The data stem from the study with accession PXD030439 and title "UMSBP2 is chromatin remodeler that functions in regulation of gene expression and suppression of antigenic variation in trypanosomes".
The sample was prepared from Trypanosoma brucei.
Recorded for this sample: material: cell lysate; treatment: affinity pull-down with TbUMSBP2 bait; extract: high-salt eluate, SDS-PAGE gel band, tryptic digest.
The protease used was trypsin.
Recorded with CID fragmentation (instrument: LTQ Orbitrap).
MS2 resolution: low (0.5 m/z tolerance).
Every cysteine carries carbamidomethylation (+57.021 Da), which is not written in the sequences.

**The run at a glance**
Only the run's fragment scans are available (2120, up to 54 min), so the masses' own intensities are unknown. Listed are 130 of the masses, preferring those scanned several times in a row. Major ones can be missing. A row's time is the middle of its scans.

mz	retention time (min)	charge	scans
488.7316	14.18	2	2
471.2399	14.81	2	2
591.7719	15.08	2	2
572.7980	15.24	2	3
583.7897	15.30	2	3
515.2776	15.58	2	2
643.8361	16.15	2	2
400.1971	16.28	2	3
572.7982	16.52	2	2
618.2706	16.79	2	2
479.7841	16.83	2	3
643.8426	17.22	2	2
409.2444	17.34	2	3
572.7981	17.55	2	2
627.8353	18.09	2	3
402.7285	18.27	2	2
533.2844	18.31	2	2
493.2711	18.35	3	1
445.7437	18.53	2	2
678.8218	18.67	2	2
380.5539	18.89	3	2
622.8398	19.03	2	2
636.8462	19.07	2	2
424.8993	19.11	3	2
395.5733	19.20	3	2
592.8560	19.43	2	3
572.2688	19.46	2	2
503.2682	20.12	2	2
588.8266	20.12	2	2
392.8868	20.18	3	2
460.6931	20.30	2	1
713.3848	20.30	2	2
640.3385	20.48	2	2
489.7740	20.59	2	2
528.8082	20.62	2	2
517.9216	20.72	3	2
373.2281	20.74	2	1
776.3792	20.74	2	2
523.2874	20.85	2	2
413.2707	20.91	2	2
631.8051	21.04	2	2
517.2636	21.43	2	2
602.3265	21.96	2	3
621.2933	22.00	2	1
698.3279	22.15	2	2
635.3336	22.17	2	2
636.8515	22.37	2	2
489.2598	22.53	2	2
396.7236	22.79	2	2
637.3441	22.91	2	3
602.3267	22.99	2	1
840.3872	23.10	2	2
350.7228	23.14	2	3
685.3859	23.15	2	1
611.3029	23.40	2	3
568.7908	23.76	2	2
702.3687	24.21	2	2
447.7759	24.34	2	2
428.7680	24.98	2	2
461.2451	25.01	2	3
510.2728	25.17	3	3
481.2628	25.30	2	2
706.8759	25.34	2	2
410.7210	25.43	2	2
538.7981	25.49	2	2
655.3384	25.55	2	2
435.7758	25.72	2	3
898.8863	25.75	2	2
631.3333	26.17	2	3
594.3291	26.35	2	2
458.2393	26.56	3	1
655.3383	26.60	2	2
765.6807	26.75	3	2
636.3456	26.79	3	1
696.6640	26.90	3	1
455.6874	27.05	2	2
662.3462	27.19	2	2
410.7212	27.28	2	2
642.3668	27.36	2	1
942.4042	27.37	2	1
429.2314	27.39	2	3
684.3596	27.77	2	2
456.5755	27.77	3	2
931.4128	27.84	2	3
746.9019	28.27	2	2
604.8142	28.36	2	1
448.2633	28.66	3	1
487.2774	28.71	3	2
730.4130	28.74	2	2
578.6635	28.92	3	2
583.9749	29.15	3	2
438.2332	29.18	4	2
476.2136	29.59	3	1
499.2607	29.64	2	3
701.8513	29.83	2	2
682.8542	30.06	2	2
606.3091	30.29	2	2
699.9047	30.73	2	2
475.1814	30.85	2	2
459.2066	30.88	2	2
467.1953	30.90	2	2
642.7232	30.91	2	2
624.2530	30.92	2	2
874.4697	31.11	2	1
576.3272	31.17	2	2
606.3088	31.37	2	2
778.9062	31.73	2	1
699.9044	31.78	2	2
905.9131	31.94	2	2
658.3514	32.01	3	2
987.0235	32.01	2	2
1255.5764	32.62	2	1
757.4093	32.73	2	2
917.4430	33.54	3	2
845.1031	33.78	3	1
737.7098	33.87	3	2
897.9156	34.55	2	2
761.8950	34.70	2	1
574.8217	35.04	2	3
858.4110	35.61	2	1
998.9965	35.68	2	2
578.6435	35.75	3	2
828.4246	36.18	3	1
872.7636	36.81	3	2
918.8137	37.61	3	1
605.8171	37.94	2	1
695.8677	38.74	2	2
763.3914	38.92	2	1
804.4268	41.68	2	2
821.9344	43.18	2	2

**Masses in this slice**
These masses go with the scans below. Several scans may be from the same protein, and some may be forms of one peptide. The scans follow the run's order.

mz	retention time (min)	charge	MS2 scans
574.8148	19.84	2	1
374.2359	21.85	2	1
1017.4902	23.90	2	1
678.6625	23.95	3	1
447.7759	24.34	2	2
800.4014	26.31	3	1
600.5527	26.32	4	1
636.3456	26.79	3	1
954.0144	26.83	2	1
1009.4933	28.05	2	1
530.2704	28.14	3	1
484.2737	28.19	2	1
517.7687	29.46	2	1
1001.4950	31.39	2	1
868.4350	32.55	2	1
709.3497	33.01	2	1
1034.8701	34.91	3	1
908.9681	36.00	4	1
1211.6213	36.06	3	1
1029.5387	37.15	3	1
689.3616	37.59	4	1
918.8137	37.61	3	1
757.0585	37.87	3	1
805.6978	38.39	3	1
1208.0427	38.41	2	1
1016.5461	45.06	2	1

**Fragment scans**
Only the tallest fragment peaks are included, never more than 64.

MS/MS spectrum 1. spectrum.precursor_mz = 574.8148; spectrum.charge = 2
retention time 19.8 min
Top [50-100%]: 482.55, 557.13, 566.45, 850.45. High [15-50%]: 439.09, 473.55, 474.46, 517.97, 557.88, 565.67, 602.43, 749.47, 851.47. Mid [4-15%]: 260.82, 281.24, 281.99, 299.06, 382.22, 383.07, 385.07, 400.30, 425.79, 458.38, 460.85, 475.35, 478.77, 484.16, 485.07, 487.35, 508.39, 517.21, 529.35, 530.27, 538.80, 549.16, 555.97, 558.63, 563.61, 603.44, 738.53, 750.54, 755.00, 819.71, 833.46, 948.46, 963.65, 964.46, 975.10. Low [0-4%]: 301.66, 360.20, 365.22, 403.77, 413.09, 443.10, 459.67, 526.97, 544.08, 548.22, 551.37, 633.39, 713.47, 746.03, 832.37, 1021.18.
Putative peptide: NALTFKNNAR 0.99
Identified fragments:
* 360.20 = y3
* 474.46 = y4
* 602.43 = y5
* 749.47 = y6
* 850.45 = y7
* 425.79 = y7 2+
* 963.65 = y8
* 482.55 = y8 2+
* 517.97 = y9 2+
* 299.06 = b3
* 400.30 = b4
* 833.46 = y7-NH3
* 473.55 = y8-H2O 2+
* 281.24 = b3-H2O
* 382.22 = b4-H2O
* 529.35 = b5-H2O
* 565.67 = prec-H2O 2+
* 475.35 = y4 13C
* 603.44 = y5 13C
* 750.54 = y6 13C
* 851.47 = y7 13C
* 964.46 = y8 13C

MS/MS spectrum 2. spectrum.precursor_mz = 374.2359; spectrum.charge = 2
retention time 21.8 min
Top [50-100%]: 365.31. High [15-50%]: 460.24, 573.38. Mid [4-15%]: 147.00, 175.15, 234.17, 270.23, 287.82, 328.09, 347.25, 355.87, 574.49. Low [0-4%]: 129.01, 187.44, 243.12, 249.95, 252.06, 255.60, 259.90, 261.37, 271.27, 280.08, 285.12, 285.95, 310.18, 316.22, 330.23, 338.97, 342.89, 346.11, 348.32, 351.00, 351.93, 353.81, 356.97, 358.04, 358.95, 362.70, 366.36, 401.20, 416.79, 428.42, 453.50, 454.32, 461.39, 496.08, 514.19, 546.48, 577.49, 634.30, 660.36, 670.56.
Putative peptide: SSIILSK 0.99
Identified fragments:
* 234.17 = y2
* 347.25 = y3
* 460.24 = y4
* 573.38 = y5
* 175.15 = b2
* 401.20 = b4
* 514.19 = b5
* 129.01 = y1-H2O
* 270.23 = b3-H2O
* 365.31 = prec-H2O 2+
* 461.39 = y4 13C
* 574.49 = y5 13C

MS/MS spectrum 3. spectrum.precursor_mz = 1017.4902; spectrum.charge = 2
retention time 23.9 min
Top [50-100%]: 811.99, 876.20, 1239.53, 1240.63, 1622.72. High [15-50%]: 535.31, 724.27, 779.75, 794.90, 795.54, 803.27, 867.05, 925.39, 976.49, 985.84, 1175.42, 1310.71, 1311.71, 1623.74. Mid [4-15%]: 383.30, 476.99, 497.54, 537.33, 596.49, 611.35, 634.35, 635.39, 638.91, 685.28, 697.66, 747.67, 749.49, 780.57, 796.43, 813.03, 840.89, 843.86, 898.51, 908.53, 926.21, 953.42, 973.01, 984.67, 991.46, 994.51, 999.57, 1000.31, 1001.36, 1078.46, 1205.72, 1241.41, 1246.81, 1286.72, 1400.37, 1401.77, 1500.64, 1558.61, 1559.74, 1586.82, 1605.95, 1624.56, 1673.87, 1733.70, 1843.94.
Putative peptide: LAVQPSQAPVM(ox)M(ox)DVSSGER 0.99
Identified fragments:
* 535.31 = y5
* 634.35 = y6
* 749.49 = y7
* 1239.53 = y11
* 1310.71 = y12
* 1622.72 = y15
* 811.99 = y15 2+
* 876.20 = y16 2+
* 925.39 = y17 2+
* 596.49 = b6
* 724.27 = b7
* 795.54 = b8
* 991.46 = b10
* 1586.82 = b15
* 1673.87 = b16
* 611.35 = y11-H2O 2+
* 1733.70 = y16-NH3
* 867.05 = y16-H2O 2+
* 635.39 = y6 13C
* 796.43 = b8 13C
* 1240.63 = y11 13C
* 1623.74 = y15 13C

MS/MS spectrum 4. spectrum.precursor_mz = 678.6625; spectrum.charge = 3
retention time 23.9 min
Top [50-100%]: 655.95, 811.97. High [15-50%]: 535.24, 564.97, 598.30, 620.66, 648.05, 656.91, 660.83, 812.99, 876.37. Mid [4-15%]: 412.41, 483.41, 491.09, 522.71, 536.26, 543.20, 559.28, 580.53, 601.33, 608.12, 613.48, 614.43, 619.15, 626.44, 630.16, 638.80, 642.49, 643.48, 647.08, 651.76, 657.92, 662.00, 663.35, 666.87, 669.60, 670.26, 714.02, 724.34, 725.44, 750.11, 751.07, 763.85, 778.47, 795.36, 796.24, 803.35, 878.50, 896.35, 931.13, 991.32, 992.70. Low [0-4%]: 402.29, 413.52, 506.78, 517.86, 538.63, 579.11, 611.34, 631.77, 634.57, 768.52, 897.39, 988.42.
Same neutral mass as scan 3, at another charge and at about the same time. Recurring here: that scan's b7, b8, y5, y15 2+ and y16 2+.
Putative peptide: LAVQPSQAPVM(ox)M(ox)DVSSGER 0.90
Identified fragments:
* 535.24 = y5
* 896.35 = y8
* 522.71 = y9 2+
* 620.66 = y11 2+
* 655.95 = y12 2+
* 811.97 = y15 2+
* 876.37 = y16 2+
* 412.41 = b4
* 724.34 = b7
* 795.36 = b8
* 778.47 = b8-NH3
* 413.52 = b4 13C
* 536.26 = y5 13C
* 796.24 = b8 13C
* 897.39 = y8 13C

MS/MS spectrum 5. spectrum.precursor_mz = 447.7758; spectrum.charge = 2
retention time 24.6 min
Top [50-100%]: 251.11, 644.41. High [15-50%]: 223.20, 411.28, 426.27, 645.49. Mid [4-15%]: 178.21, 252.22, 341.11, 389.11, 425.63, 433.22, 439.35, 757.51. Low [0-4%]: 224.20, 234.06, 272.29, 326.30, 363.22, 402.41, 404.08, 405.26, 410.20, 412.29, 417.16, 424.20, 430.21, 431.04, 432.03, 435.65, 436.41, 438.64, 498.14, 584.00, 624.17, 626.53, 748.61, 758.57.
Putative peptide: HLPSITVK 0.98
Identified fragments:
* 644.41 = y6
* 757.51 = y7
* 251.11 = b2
* 748.61 = b7
* 223.20 = a2
* 438.64 = prec-H2O 2+
* 645.49 = y6 13C
* 758.57 = y7 13C

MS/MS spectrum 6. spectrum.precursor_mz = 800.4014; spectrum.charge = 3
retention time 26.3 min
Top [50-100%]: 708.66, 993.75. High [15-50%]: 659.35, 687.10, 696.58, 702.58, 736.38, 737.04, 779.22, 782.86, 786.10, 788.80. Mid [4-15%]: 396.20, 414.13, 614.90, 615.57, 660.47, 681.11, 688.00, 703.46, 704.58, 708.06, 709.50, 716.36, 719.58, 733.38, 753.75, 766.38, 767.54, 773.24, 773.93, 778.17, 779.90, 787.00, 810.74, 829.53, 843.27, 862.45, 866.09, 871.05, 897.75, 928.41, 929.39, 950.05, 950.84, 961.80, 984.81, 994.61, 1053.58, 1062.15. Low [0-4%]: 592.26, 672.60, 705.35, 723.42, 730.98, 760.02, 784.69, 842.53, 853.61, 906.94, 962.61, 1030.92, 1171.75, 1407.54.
Putative peptide: LYHSSQLVGGEALM(ox)THPVSGGSR 0.99
Identified fragments:
* 659.35 = y7
* 614.90 = y12 2+
* 708.06 = y14 2+
* 736.38 = y15 2+
* 786.10 = y16 2+
* 842.53 = y17 2+
* 950.05 = y19 2+
* 993.75 = y20 2+
* 1062.15 = y21 2+
* 708.66 = y21 3+
* 414.13 = b3
* 716.36 = b6
* 829.53 = b7
* 928.41 = b8
* 1171.75 = b11
* 871.05 = b16 2+
* 702.58 = y21-H2O 3+
* 396.20 = b3-H2O
* 897.75 = y18-H2O 2+ or y9
* 660.47 = y7 13C
* 929.39 = b8 13C

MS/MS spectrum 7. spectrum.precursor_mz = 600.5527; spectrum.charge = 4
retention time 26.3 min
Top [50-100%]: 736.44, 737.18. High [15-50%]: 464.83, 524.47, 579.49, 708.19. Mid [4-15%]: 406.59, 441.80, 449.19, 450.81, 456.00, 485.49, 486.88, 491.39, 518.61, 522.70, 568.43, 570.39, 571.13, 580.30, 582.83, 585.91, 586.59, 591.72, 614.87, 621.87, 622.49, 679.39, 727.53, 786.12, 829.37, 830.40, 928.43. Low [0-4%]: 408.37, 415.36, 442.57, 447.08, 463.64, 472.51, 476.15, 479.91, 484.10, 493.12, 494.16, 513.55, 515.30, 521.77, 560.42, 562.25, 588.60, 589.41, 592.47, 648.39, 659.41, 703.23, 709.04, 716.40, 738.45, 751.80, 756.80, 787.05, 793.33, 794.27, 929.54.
The same neutral mass as scan 6, at another charge and at about the same time. Shared peaks include that scan's b6, b7, b8, y7, y14 2+ and y15 2+.
Putative peptide: LYHSSQLVGGEALM(ox)THPVSGGSR 0.98
Identified fragments:
* 659.41 = y7
* 522.70 = y10 2+
* 579.49 = y11 2+
* 679.39 = y13 2+
* 708.19 = y14 2+
* 736.44 = y15 2+
* 491.39 = y15 3+
* 524.47 = y16 3+
* 716.40 = b6
* 829.37 = b7
* 928.43 = b8
* 464.83 = b8 2+
* 586.59 = b11 2+
* 727.53 = y15-H2O 2+
* 929.54 = b8 13C

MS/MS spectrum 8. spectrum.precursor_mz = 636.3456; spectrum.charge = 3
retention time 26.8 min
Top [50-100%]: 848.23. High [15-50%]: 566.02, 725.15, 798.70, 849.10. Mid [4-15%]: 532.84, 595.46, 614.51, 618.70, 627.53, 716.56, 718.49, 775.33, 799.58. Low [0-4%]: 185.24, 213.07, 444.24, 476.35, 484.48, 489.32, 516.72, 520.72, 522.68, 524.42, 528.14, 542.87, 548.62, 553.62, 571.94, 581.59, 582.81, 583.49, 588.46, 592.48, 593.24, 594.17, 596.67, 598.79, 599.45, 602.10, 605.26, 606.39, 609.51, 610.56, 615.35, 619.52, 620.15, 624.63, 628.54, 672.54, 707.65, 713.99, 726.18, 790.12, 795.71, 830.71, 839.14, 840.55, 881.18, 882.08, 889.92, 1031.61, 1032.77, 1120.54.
Putative peptide: IVVFSQQHHILESNQK 0.99
Identified fragments:
* 476.35 = y4
* 605.26 = y5
* 718.49 = y6
* 553.62 = y9 2+
* 725.15 = y12 2+
* 798.70 = y13 2+
* 848.23 = y14 2+
* 566.02 = y14 3+
* 213.07 = b2
* 595.46 = b10 2+
* 881.18 = b15 2+
* 185.24 = a2

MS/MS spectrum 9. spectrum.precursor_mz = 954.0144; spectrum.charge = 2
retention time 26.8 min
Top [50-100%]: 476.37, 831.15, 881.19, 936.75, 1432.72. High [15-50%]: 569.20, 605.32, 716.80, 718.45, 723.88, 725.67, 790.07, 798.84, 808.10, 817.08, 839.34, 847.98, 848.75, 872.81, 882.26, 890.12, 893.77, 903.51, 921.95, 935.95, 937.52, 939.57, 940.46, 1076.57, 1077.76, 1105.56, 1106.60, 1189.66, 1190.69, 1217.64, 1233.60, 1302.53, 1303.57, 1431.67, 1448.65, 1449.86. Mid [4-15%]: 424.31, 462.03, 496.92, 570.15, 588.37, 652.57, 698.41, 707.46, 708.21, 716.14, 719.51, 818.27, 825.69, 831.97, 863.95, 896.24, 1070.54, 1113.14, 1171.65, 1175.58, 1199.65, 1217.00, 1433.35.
The same neutral mass as scan 8, at another charge and at about the same time. Shared peaks include scan 8's b15 2+, y4, y5, y6, y13 2+ and y14 2+.
Putative peptide: IVVFSQQHHILESNQK 0.99
Identified fragments:
* 476.37 = y4
* 605.32 = y5
* 718.45 = y6
* 831.15 = y7
* 1105.56 = y9
* 1233.60 = y10
* 1448.65 = y12
* 798.84 = y13 2+
* 847.98 = y14 2+
* 939.57 = b8
* 1076.57 = b9
* 1189.66 = b10
* 1302.53 = b11
* 1431.67 = b12
* 817.08 = b14 2+
* 881.19 = b15 2+
* 1171.65 = b10-H2O
* 719.51 = y6 13C
* 831.97 = y7 13C
* 1077.76 = b9 13C
* 1106.60 = y9 13C
* 1190.69 = b10 13C
* 1303.57 = b11 13C

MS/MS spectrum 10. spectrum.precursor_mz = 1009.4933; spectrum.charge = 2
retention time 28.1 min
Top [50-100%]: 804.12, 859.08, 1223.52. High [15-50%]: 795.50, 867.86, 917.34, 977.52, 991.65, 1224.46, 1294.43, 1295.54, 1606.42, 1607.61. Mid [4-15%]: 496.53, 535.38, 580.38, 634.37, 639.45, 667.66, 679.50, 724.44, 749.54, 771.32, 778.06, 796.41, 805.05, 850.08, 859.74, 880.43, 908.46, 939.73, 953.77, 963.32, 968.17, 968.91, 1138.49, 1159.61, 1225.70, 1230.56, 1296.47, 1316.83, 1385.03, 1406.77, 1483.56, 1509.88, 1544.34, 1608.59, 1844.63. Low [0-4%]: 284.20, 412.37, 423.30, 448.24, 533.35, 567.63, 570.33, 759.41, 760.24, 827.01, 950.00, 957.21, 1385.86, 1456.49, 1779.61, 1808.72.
Relative to scan 4, the neutral mass is about 15.99 Da lighter. Shared peaks include scan 4's b4, b7, b8 and y5. Moved by the same mass, divided by the ion's charge: scan 4's y8 to 880.43, y15 2+ to 804.12.
Putative peptide: LAVQPSQAPVM(ox)MDVSSGER 0.98
Identified fragments:
* 448.24 = y4
* 535.38 = y5
* 634.37 = y6
* 749.54 = y7
* 880.43 = y8
* 1223.52 = y11
* 1294.43 = y12
* 1509.88 = y14
* 1606.42 = y15
* 804.12 = y15 2+
* 867.86 = y16 2+
* 917.34 = y17 2+
* 284.20 = b3
* 412.37 = b4
* 724.44 = b7
* 795.50 = b8
* 991.65 = b10
* 1138.49 = b11
* 1483.56 = b14
* 859.08 = y16-H2O 2+
* 908.46 = y17-H2O 2+
* 796.41 = b8 13C
* 1224.46 = y11 13C
* 1295.54 = y12 13C
* 1607.61 = y15 13C

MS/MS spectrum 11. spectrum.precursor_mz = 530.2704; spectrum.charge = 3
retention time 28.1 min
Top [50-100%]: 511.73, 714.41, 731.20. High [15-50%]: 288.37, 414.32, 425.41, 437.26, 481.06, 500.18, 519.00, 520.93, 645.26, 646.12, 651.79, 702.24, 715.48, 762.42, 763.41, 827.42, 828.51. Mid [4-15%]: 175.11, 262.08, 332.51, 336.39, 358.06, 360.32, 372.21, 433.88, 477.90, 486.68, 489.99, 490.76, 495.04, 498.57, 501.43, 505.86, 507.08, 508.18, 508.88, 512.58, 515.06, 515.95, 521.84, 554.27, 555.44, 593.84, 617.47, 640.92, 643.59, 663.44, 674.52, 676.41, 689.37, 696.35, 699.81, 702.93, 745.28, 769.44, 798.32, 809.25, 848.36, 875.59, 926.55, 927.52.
Putative peptide: KGDAYQVLCEHIR 0.99
Identified fragments:
* 175.11 = y1
* 288.37 = y2
* 425.41 = y3
* 554.27 = y4
* 714.41 = y5
* 827.42 = y6
* 414.32 = y6 2+
* 926.55 = y7
* 645.26 = y10 2+
* 731.20 = y12 2+
* 372.21 = b4
* 663.44 = b6
* 332.51 = b6 2+
* 762.42 = b7
* 875.59 = b8
* 651.79 = b11 2+
* 696.35 = y5-H2O
* 715.48 = y5 13C

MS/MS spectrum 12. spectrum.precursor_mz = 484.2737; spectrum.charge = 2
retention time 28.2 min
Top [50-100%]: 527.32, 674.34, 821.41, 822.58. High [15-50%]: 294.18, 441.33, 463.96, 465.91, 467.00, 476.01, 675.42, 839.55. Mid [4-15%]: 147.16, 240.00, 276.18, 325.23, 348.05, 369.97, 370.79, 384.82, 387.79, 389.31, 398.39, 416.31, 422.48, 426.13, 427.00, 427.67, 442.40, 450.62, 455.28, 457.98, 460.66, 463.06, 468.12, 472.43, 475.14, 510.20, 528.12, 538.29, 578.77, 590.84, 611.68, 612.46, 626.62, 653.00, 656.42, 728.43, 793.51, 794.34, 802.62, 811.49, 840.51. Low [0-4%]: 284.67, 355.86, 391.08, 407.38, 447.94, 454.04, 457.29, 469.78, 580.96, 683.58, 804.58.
Putative peptide: RQLEFFK 0.99
Identified fragments:
* 147.16 = y1
* 294.18 = y2
* 441.33 = y3
* 811.49 = y6
* 398.39 = b3
* 527.32 = b4
* 674.34 = b5
* 821.41 = b6
* 276.18 = y2-H2O
* 510.20 = b4-NH3
* 656.42 = b5-H2O
* 793.51 = y6-H2O or a6
* 475.14 = prec-H2O 2+
* 442.40 = y3 13C
* 528.12 = b4 13C
* 675.42 = b5 13C
* 822.58 = b6 13C

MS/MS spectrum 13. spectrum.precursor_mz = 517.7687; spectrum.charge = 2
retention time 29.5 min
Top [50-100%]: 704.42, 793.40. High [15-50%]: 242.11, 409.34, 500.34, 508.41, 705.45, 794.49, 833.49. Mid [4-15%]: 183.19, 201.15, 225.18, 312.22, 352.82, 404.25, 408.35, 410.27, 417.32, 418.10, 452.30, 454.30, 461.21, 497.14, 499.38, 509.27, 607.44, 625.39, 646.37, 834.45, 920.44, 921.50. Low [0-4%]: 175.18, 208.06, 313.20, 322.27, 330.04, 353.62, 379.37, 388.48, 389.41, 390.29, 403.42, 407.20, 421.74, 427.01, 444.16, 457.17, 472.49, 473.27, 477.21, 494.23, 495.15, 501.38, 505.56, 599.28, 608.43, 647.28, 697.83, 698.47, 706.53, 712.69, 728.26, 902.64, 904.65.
Putative peptide: LQFELNDR 0.95
Identified fragments:
* 175.18 = y1
* 404.25 = y3
* 646.37 = y5
* 793.40 = y6
* 461.21 = y7 2+
* 242.11 = b2
* 389.41 = b3
* 499.38 = y4-H2O
* 225.18 = b2-NH3
* 500.34 = b4-H2O or y4-NH3
* 647.28 = y5 13C
* 794.49 = y6 13C

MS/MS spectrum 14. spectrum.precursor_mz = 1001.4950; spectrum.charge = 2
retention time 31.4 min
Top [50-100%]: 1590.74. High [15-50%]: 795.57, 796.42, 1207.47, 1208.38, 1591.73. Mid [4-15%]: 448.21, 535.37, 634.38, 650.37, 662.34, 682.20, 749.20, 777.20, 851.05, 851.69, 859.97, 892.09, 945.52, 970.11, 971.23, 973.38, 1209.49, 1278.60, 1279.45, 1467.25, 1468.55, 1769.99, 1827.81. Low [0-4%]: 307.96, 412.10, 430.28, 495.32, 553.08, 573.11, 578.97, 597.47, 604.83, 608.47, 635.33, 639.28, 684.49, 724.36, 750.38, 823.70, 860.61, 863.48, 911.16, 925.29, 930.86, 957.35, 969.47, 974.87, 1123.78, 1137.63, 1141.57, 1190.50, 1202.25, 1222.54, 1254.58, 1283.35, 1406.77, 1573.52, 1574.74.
Against scan 10, this peptide measures about 16.00 Da lighter. Shared peaks include that scan's b4, b7, b8, y4, y5, y6 and y7. Shifted by that mass, divided by the ion's charge: scan 10's y11 to 1207.47, y12 to 1278.60, y15 to 1590.74, y16 2+ to 859.97.
Putative peptide: LAVQPSQAPVMMDVSSGER 0.99
Identified fragments:
* 448.21 = y4
* 535.37 = y5
* 634.38 = y6
* 749.20 = y7
* 1207.47 = y11
* 1278.60 = y12
* 1406.77 = y13
* 1590.74 = y15
* 859.97 = y16 2+
* 412.10 = b4
* 724.36 = b7
* 795.57 = b8
* 1827.81 = b18
* 430.28 = y4-H2O
* 863.48 = y8-NH3
* 1190.50 = y11-NH3
* 777.20 = b8-H2O
* 635.33 = y6 13C
* 750.38 = y7 13C
* 796.42 = b8 13C
* 1208.38 = y11 13C
* 1591.73 = y15 13C

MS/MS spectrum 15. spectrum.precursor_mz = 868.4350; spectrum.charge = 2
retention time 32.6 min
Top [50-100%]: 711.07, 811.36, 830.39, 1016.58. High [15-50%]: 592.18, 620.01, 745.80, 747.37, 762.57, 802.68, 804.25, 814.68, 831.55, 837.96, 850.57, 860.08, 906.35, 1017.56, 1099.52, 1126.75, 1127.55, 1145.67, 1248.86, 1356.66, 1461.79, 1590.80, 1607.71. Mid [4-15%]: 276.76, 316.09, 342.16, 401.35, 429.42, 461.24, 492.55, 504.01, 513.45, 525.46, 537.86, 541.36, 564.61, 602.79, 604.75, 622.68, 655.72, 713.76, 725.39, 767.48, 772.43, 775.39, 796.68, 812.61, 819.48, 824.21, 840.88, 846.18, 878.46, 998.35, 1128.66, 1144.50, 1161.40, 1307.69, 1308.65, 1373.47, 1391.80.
Putative peptide: DAELYQWPIKESEK 0.99
Identified fragments:
* 830.39 = y7
* 1016.58 = y8
* 1144.50 = y9
* 1307.69 = y10
* 711.07 = y11 2+
* 775.39 = y12 2+
* 811.36 = y13 2+
* 316.09 = b3
* 592.18 = b5
* 906.35 = b7
* 1373.47 = b11
* 1127.55 = y9-NH3
* 1099.52 = b9-NH3
* 1356.66 = b11-NH3
* 831.55 = y7 13C
* 1017.56 = y8 13C
* 1128.66 = y9-NH3 13C

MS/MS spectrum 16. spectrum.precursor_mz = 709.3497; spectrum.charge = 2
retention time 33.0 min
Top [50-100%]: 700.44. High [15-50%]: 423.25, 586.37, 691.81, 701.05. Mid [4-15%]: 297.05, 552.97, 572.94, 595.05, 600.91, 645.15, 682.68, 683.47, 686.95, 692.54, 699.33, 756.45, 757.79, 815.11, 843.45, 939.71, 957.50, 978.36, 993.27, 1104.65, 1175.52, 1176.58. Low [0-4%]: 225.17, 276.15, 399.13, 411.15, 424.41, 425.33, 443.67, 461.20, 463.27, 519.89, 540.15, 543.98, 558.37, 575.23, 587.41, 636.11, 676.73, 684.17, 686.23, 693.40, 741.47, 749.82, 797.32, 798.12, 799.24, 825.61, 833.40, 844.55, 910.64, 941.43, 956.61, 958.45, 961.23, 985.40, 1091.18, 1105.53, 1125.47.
Putative peptide: QNAFNSGLYFTR 0.99
Identified fragments:
* 276.15 = y2
* 423.25 = y3
* 586.37 = y4
* 699.33 = y5
* 756.45 = y6
* 843.45 = y7
* 957.50 = y8
* 1104.65 = y9
* 1175.52 = y10
* 461.20 = b4
* 575.23 = b5
* 225.17 = b2-H2O
* 297.05 = b3-NH3
* 558.37 = b5-NH3
* 978.36 = b9-NH3
* 1125.47 = b10-NH3
* 645.15 = y11 2+ or b6-NH3
* 700.44 = prec-H2O 2+
* 424.41 = y3 13C
* 587.41 = y4 13C
* 844.55 = y7 13C
* 958.45 = y8 13C
* 1105.53 = y9 13C
* 1176.58 = y10 13C

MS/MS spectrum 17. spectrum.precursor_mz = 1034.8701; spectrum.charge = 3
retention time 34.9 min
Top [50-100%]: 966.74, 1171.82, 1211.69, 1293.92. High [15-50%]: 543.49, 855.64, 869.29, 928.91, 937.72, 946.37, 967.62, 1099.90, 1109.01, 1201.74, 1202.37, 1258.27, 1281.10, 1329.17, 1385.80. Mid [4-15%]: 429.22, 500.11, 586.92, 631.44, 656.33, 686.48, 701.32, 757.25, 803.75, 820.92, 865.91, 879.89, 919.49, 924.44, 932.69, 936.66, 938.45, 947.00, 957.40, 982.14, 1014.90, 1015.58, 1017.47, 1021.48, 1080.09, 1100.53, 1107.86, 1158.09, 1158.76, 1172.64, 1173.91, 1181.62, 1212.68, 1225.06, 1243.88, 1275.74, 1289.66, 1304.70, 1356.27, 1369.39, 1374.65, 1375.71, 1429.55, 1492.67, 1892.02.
Putative peptide: ANM(ox)IAAISVQRPGTQSSYPTLDELPAEVK 0.99
Identified fragments:
* 543.49 = y5
* 1211.69 = y11
* 966.74 = y18 2+
* 1109.01 = y20 2+
* 1158.09 = y21 2+
* 1201.74 = y22 2+
* 1258.27 = y23 2+
* 1293.92 = y24 2+
* 1385.80 = y26 2+
* 924.44 = y26 3+
* 701.32 = b7
* 1015.58 = b10
* 1171.82 = b11
* 1892.02 = b18
* 946.37 = b18 2+
* 1281.10 = b24 2+
* 1429.55 = b27 2+
* 1099.90 = y20-H2O 2+
* 937.72 = b18-H2O 2+
* 1329.17 = b25 2+ or y25 2+
* 1172.64 = b11 13C
* 1212.68 = y11 13C

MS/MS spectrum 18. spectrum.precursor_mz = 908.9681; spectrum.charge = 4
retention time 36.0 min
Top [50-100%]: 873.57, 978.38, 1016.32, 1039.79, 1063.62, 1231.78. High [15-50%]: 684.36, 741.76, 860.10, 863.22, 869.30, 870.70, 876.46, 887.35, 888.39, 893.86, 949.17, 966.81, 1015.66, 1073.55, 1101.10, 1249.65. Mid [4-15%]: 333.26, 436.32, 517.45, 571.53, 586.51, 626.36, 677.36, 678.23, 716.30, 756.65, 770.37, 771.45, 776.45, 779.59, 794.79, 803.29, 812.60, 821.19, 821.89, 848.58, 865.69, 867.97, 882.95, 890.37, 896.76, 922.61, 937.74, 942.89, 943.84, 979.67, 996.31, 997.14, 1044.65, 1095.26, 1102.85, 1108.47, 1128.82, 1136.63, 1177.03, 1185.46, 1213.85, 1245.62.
Compared with scan 17, the neutral mass is about 530.25 Da heavier. The peaks in common include scan 17's b10. Shifted by that mass, divided by the ion's charge: that scan's y5 to 1073.55 (y9 here), y18 2+ to 1231.78 (y22 2+ here), y26 3+ to 1101.10 (y30 3+ here).
Putative peptide: ANM(ox)IAAISVQRPGTQSSYPTLDELPAEVKECKI 0.90
Identified fragments:
* 677.36 = y5
* 776.45 = y6
* 1073.55 = y9
* 996.31 = y17 2+
* 1231.78 = y22 2+
* 873.57 = y23 3+
* 949.17 = y25 3+
* 978.38 = y26 3+
* 1016.32 = y27 3+
* 1063.62 = y29 3+
* 1101.10 = y30 3+
* 333.26 = b3
* 1015.66 = b10
* 586.51 = b11 2+
* 888.39 = y7-NH3
* 684.36 = b7-NH3
* 812.60 = b16-H2O 2+
* 770.37 = b8-H2O or y20 3+
* 887.35 = b9 or y7-H2O
* 1039.79 = y28 3+ or y18 2+

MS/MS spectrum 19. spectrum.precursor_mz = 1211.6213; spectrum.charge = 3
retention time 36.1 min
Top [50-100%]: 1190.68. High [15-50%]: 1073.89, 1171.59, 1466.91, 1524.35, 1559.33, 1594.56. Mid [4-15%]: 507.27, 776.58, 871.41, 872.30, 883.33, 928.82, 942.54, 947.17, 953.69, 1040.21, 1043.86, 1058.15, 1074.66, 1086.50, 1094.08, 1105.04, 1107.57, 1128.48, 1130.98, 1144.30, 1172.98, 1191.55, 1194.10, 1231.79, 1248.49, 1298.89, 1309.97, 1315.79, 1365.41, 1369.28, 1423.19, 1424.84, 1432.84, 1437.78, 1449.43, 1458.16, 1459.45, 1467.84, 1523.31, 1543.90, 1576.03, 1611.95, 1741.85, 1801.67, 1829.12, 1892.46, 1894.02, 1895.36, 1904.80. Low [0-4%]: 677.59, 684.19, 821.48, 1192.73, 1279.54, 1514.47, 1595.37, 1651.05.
Same neutral mass as scan 18, at another charge and at about the same time. The peaks in common include scan 18's y5, y6, y9 and y22 2+.
Putative peptide: ANM(ox)IAAISVQRPGTQSSYPTLDELPAEVKECKI 0.99
Identified fragments:
* 677.59 = y5
* 776.58 = y6
* 1073.89 = y9
* 1315.79 = y11
* 1543.90 = y13
* 1741.85 = y15
* 871.41 = y15 2+
* 1040.21 = y18 2+
* 1231.79 = y22 2+
* 1309.97 = y23 2+
* 1423.19 = y25 2+
* 1466.91 = y26 2+
* 1523.31 = y27 2+
* 1594.56 = y29 2+
* 1651.05 = y30 2+
* 1171.59 = b11
* 1514.47 = y27-H2O 2+
* 1458.16 = y26-H2O 2+ or y26-NH3 2+

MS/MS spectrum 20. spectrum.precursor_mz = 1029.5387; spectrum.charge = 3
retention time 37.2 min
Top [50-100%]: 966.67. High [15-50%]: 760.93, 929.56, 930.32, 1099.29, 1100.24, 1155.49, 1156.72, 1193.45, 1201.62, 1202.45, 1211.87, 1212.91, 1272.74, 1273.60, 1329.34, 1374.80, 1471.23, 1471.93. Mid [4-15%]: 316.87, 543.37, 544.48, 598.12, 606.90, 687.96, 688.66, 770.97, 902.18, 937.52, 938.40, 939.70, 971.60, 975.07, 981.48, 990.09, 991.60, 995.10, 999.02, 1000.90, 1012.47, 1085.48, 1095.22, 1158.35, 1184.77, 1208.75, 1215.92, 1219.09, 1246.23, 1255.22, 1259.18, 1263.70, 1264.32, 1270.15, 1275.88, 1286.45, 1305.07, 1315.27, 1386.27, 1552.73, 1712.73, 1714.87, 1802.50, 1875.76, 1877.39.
Compared with scan 17, the neutral mass is about 15.99 Da lighter. Recurring here: that scan's y5, y11, y18 2+, y21 2+ and y22 2+. Moved by the same mass, divided by the ion's charge: that scan's b11 to 1155.49, b18 to 1875.76, b18 2+ to 938.40, b24 2+ to 1272.74.
Putative peptide: ANMIAAISVQRPGTQSSYPTLDELPAEVK 0.90
Identified fragments:
* 543.37 = y5
* 1211.87 = y11
* 1374.80 = y12
* 687.96 = y12 2+
* 966.67 = y18 2+
* 1158.35 = y21 2+
* 1201.62 = y22 2+
* 1329.34 = y25 2+
* 316.87 = b3
* 1155.49 = b11
* 1712.73 = b17
* 1875.76 = b18
* 938.40 = b18 2+
* 1215.92 = b23 2+
* 1272.74 = b24 2+
* 1471.23 = b28 2+
* 981.48 = b10-H2O
* 760.93 = b15-H2O 2+
* 929.56 = b18-H2O 2+
* 1263.70 = b24-H2O 2+
* 971.60 = a10

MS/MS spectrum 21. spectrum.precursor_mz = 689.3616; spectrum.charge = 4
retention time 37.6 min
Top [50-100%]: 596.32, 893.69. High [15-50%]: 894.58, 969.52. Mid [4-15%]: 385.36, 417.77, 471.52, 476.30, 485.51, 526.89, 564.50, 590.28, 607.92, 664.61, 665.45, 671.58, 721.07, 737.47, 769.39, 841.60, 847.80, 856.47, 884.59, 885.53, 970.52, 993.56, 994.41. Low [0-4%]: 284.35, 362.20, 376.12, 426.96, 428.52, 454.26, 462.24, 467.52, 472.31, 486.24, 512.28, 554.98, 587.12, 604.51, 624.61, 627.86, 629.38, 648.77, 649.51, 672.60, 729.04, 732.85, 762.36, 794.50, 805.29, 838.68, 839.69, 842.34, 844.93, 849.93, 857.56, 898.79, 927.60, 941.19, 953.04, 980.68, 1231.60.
Putative peptide: TLDRSPVSIPTFLLSGEPM(ox)QHEGVK 0.98
Identified fragments:
* 564.50 = y10 2+
* 664.61 = y12 2+
* 721.07 = y13 2+
* 794.50 = y14 2+
* 844.93 = y15 2+
* 893.69 = y16 2+
* 596.32 = y16 3+
* 993.56 = y18 2+
* 847.80 = y23 3+
* 486.24 = b4
* 769.39 = b7
* 856.47 = b8
* 969.52 = b9
* 884.59 = y16-H2O 2+
* 857.56 = b8 13C
* 970.52 = b9 13C

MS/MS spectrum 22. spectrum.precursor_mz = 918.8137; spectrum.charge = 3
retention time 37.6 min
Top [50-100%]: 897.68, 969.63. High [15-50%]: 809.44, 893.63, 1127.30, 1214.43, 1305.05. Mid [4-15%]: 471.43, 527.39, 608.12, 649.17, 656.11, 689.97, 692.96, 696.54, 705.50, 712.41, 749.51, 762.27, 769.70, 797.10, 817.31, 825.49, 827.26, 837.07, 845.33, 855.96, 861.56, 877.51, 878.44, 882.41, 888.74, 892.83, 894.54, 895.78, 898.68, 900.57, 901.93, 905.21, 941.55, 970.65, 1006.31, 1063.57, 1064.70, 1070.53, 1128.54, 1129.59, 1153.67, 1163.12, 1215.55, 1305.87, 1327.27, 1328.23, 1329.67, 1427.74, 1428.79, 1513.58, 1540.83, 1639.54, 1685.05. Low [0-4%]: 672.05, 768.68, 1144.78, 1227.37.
Putative peptide: TLDRSPVSIPTFLLSGEPM(ox)QHEGVK 0.90
Identified fragments:
* 1070.53 = y9
* 1127.30 = y10
* 1214.43 = y11
* 893.63 = y16 2+
* 809.44 = y22 3+
* 1327.27 = y24 2+
* 969.63 = b9
* 1427.74 = b13
* 1540.83 = b14
* 1685.05 = b16
* 1305.05 = b24 2+
* 827.26 = y7-NH3
* 762.27 = b14-H2O 2+ or b14-NH3 2+
* 970.65 = b9 13C
* 1215.55 = y11 13C

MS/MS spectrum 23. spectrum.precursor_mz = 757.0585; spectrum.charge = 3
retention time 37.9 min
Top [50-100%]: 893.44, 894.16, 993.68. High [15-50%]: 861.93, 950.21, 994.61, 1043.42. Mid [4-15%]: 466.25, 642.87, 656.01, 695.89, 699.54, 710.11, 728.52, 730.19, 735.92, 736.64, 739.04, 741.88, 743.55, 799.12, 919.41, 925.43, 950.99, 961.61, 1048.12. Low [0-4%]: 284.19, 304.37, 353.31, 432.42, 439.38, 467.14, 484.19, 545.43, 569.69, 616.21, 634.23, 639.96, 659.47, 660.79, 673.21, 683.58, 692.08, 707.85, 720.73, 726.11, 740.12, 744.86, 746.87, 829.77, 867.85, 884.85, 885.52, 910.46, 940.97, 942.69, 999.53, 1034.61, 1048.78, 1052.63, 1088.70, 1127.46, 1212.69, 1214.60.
Relative to scan 21, the neutral mass is about 485.26 Da lighter. Shared peaks include scan 21's y16 2+ and y18 2+. Moved by the same mass: that scan's b7 to 284.19 (b3 here), b9 to 484.19 (b5 here).
Putative peptide: SPVSIPTFLLSGEPM(ox)QHEGVK 0.98
Identified fragments:
* 1127.46 = y10
* 1214.60 = y11
* 893.44 = y16 2+
* 950.21 = y17 2+
* 993.68 = y18 2+
* 1043.42 = y19 2+
* 728.52 = y20 3+
* 284.19 = b3
* 484.19 = b5
* 942.69 = b9
* 919.41 = b17 2+
* 466.25 = b5-H2O
* 467.14 = b5-H2O 13C

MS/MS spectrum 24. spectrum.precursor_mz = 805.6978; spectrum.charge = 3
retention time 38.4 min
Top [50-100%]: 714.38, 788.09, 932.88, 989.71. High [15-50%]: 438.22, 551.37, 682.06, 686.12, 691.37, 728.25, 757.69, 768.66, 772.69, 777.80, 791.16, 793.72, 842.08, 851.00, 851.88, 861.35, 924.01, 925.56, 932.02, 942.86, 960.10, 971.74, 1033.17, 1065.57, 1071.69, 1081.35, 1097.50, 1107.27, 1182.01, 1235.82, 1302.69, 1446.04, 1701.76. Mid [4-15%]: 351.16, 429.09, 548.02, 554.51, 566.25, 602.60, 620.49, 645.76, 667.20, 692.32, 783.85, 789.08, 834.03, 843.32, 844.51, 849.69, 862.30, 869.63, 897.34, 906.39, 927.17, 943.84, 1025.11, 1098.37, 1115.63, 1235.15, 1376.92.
Putative peptide: AVDSTGAGDCFVGAM(ox)VFYLSM(ox)GK 0.99
Identified fragments:
* 351.16 = y3
* 438.22 = y4
* 551.37 = y5
* 714.38 = y6
* 861.35 = y7
* 554.51 = y9 2+
* 942.86 = y17 2+
* 971.74 = y18 2+
* 1065.57 = y20 2+
* 1081.35 = b11
* 728.25 = b15 2+
* 777.80 = b16 2+
* 1701.76 = b17
* 932.88 = b18 2+
* 989.71 = b19 2+
* 1033.17 = b20 2+
* 844.51 = y7-NH3
* 645.76 = b14-H2O 2+
* 924.01 = b18-H2O 2+
* 1097.50 = b21-H2O 2+
* 906.39 = a10
* 862.30 = y7 13C

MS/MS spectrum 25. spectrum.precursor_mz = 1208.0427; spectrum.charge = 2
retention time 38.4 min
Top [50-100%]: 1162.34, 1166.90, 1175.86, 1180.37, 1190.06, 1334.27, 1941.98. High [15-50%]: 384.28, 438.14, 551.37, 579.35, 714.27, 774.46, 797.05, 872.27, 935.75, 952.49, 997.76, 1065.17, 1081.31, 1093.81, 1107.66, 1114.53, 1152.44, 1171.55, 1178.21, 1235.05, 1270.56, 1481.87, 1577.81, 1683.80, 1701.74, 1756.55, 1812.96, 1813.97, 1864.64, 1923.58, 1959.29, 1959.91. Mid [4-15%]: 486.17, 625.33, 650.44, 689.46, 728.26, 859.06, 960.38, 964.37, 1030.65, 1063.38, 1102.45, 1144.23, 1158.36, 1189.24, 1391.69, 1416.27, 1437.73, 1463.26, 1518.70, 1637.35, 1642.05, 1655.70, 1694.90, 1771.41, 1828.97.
Same neutral mass as scan 24, at another charge and at about the same time. The peaks in common include scan 24's b11, b17, y4, y5 and y6.
Putative peptide: AVDSTGAGDCFVGAM(ox)VFYLSM(ox)GK 0.99
Identified fragments:
* 438.14 = y4
* 551.37 = y5
* 714.27 = y6
* 960.38 = y8
* 1107.66 = y9
* 1481.87 = y13
* 1813.97 = y16
* 1941.98 = y18
* 774.46 = b9
* 1081.31 = b11
* 1180.37 = b12
* 1701.74 = b17
* 1864.64 = b18
* 1063.38 = b11-H2O
* 1437.73 = b15-H2O
* 1683.80 = b17-H2O
* 1959.91 = b19-H2O

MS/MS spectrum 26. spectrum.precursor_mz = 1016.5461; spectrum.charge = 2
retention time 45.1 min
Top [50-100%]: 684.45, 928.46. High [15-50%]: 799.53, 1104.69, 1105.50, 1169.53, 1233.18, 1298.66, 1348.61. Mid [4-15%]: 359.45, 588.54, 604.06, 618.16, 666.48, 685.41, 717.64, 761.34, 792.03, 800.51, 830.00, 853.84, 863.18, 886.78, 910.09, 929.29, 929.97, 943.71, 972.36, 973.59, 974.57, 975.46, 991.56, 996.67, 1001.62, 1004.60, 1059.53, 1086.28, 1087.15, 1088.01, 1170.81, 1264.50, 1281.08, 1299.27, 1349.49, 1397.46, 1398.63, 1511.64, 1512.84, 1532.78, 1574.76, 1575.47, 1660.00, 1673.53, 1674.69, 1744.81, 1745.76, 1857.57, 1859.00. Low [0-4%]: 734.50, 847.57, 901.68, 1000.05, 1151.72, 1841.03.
Putative peptide: FLIFNVEQLEDPEVALR 0.99
Identified fragments:
* 684.45 = y6
* 799.53 = y7
* 928.46 = y8
* 1169.53 = y10
* 1298.66 = y11
* 1511.64 = y13
* 830.00 = y14 2+
* 734.50 = b6
* 863.18 = b7
* 991.56 = b8
* 1104.69 = b9
* 1348.61 = b11
* 1574.76 = b13
* 1673.53 = b14
* 1744.81 = b15
* 666.48 = y6-H2O
* 1151.72 = y10-H2O
* 618.16 = b5-NH3
* 973.59 = b8-H2O
* 974.57 = b8-NH3
* 1841.03 = b16-NH3
* 685.41 = y6 13C
* 800.51 = y7 13C
* 929.29 = y8 13C
* 975.46 = b8-NH3 13C
* 1349.49 = b11 13C
* 1674.69 = b14 13C
* 1745.76 = b15 13C

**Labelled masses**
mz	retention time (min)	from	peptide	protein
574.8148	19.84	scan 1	NALTFKNNAR	Tb08.26A17.830
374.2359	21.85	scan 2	SSIILSK	Tb08.26A17.830
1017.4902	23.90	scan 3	LAVQPSQAPVM(ox)M(ox)DVSSGER	Tb08.26A17.830
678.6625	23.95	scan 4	LAVQPSQAPVM(ox)M(ox)DVSSGER	Tb08.26A17.830
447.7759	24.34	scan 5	HLPSITVK	Ribokinase (Q387E8)
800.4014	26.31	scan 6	LYHSSQLVGGEALM(ox)THPVSGGSR	Tb08.26A17.830
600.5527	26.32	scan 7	LYHSSQLVGGEALM(ox)THPVSGGSR	Tb08.26A17.830
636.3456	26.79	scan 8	IVVFSQQHHILESNQK	Tb08.26A17.830
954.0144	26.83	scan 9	IVVFSQQHHILESNQK	Tb08.26A17.830
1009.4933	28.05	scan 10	LAVQPSQAPVM(ox)MDVSSGER	Tb08.26A17.830
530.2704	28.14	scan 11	KGDAYQVLCEHIR	Tb08.26A17.830
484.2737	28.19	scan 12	RQLEFFK	Tb08.26A17.830
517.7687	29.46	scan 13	LQFELNDR	Tb08.26A17.830
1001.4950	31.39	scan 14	LAVQPSQAPVMMDVSSGER	Tb08.26A17.830
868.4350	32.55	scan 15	DAELYQWPIKESEK	Tb08.26A17.830
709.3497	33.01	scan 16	QNAFNSGLYFTR	Tb08.26A17.830
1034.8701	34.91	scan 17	ANM(ox)IAAISVQRPGTQSSYPTLDELPAEVK	Ribokinase (Q387E8)
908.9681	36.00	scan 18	ANM(ox)IAAISVQRPGTQSSYPTLDELPAEVKECKI	Ribokinase (Q387E8)
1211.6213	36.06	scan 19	ANM(ox)IAAISVQRPGTQSSYPTLDELPAEVKECKI	Ribokinase (Q387E8)
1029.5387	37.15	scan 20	ANMIAAISVQRPGTQSSYPTLDELPAEVK	Ribokinase (Q387E8)
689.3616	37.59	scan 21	TLDRSPVSIPTFLLSGEPM(ox)QHEGVK	Tb08.26A17.830
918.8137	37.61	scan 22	TLDRSPVSIPTFLLSGEPM(ox)QHEGVK	Tb08.26A17.830
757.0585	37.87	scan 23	SPVSIPTFLLSGEPM(ox)QHEGVK	Tb08.26A17.830
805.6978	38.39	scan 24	AVDSTGAGDCFVGAM(ox)VFYLSM(ox)GK	Ribokinase (Q387E8)
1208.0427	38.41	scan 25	AVDSTGAGDCFVGAM(ox)VFYLSM(ox)GK	Ribokinase (Q387E8)
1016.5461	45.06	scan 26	FLIFNVEQLEDPEVALR	Tb08.26A17.830

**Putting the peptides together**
- Scans 1, 2, 3, 4, 6, 7, 8, 9, 10, 11, 12, 13, 14, 15, 16, 21, 22, 23 and 26: 13 peptides of Mitochondrial RNA binding protein (Tb08.26A17.830, D6XL11). These scans cover residues 18-33, 103-110, 130-146, 151-173, 179-271 and 286-299 of its 338 residues.
- Scans 5, 17, 18, 19, 20, 24 and 25: 4 peptides of Ribokinase (Tb11.03.0090, Q387E8). These scans cover residues 262-292 and 301-333 of its 333 residues.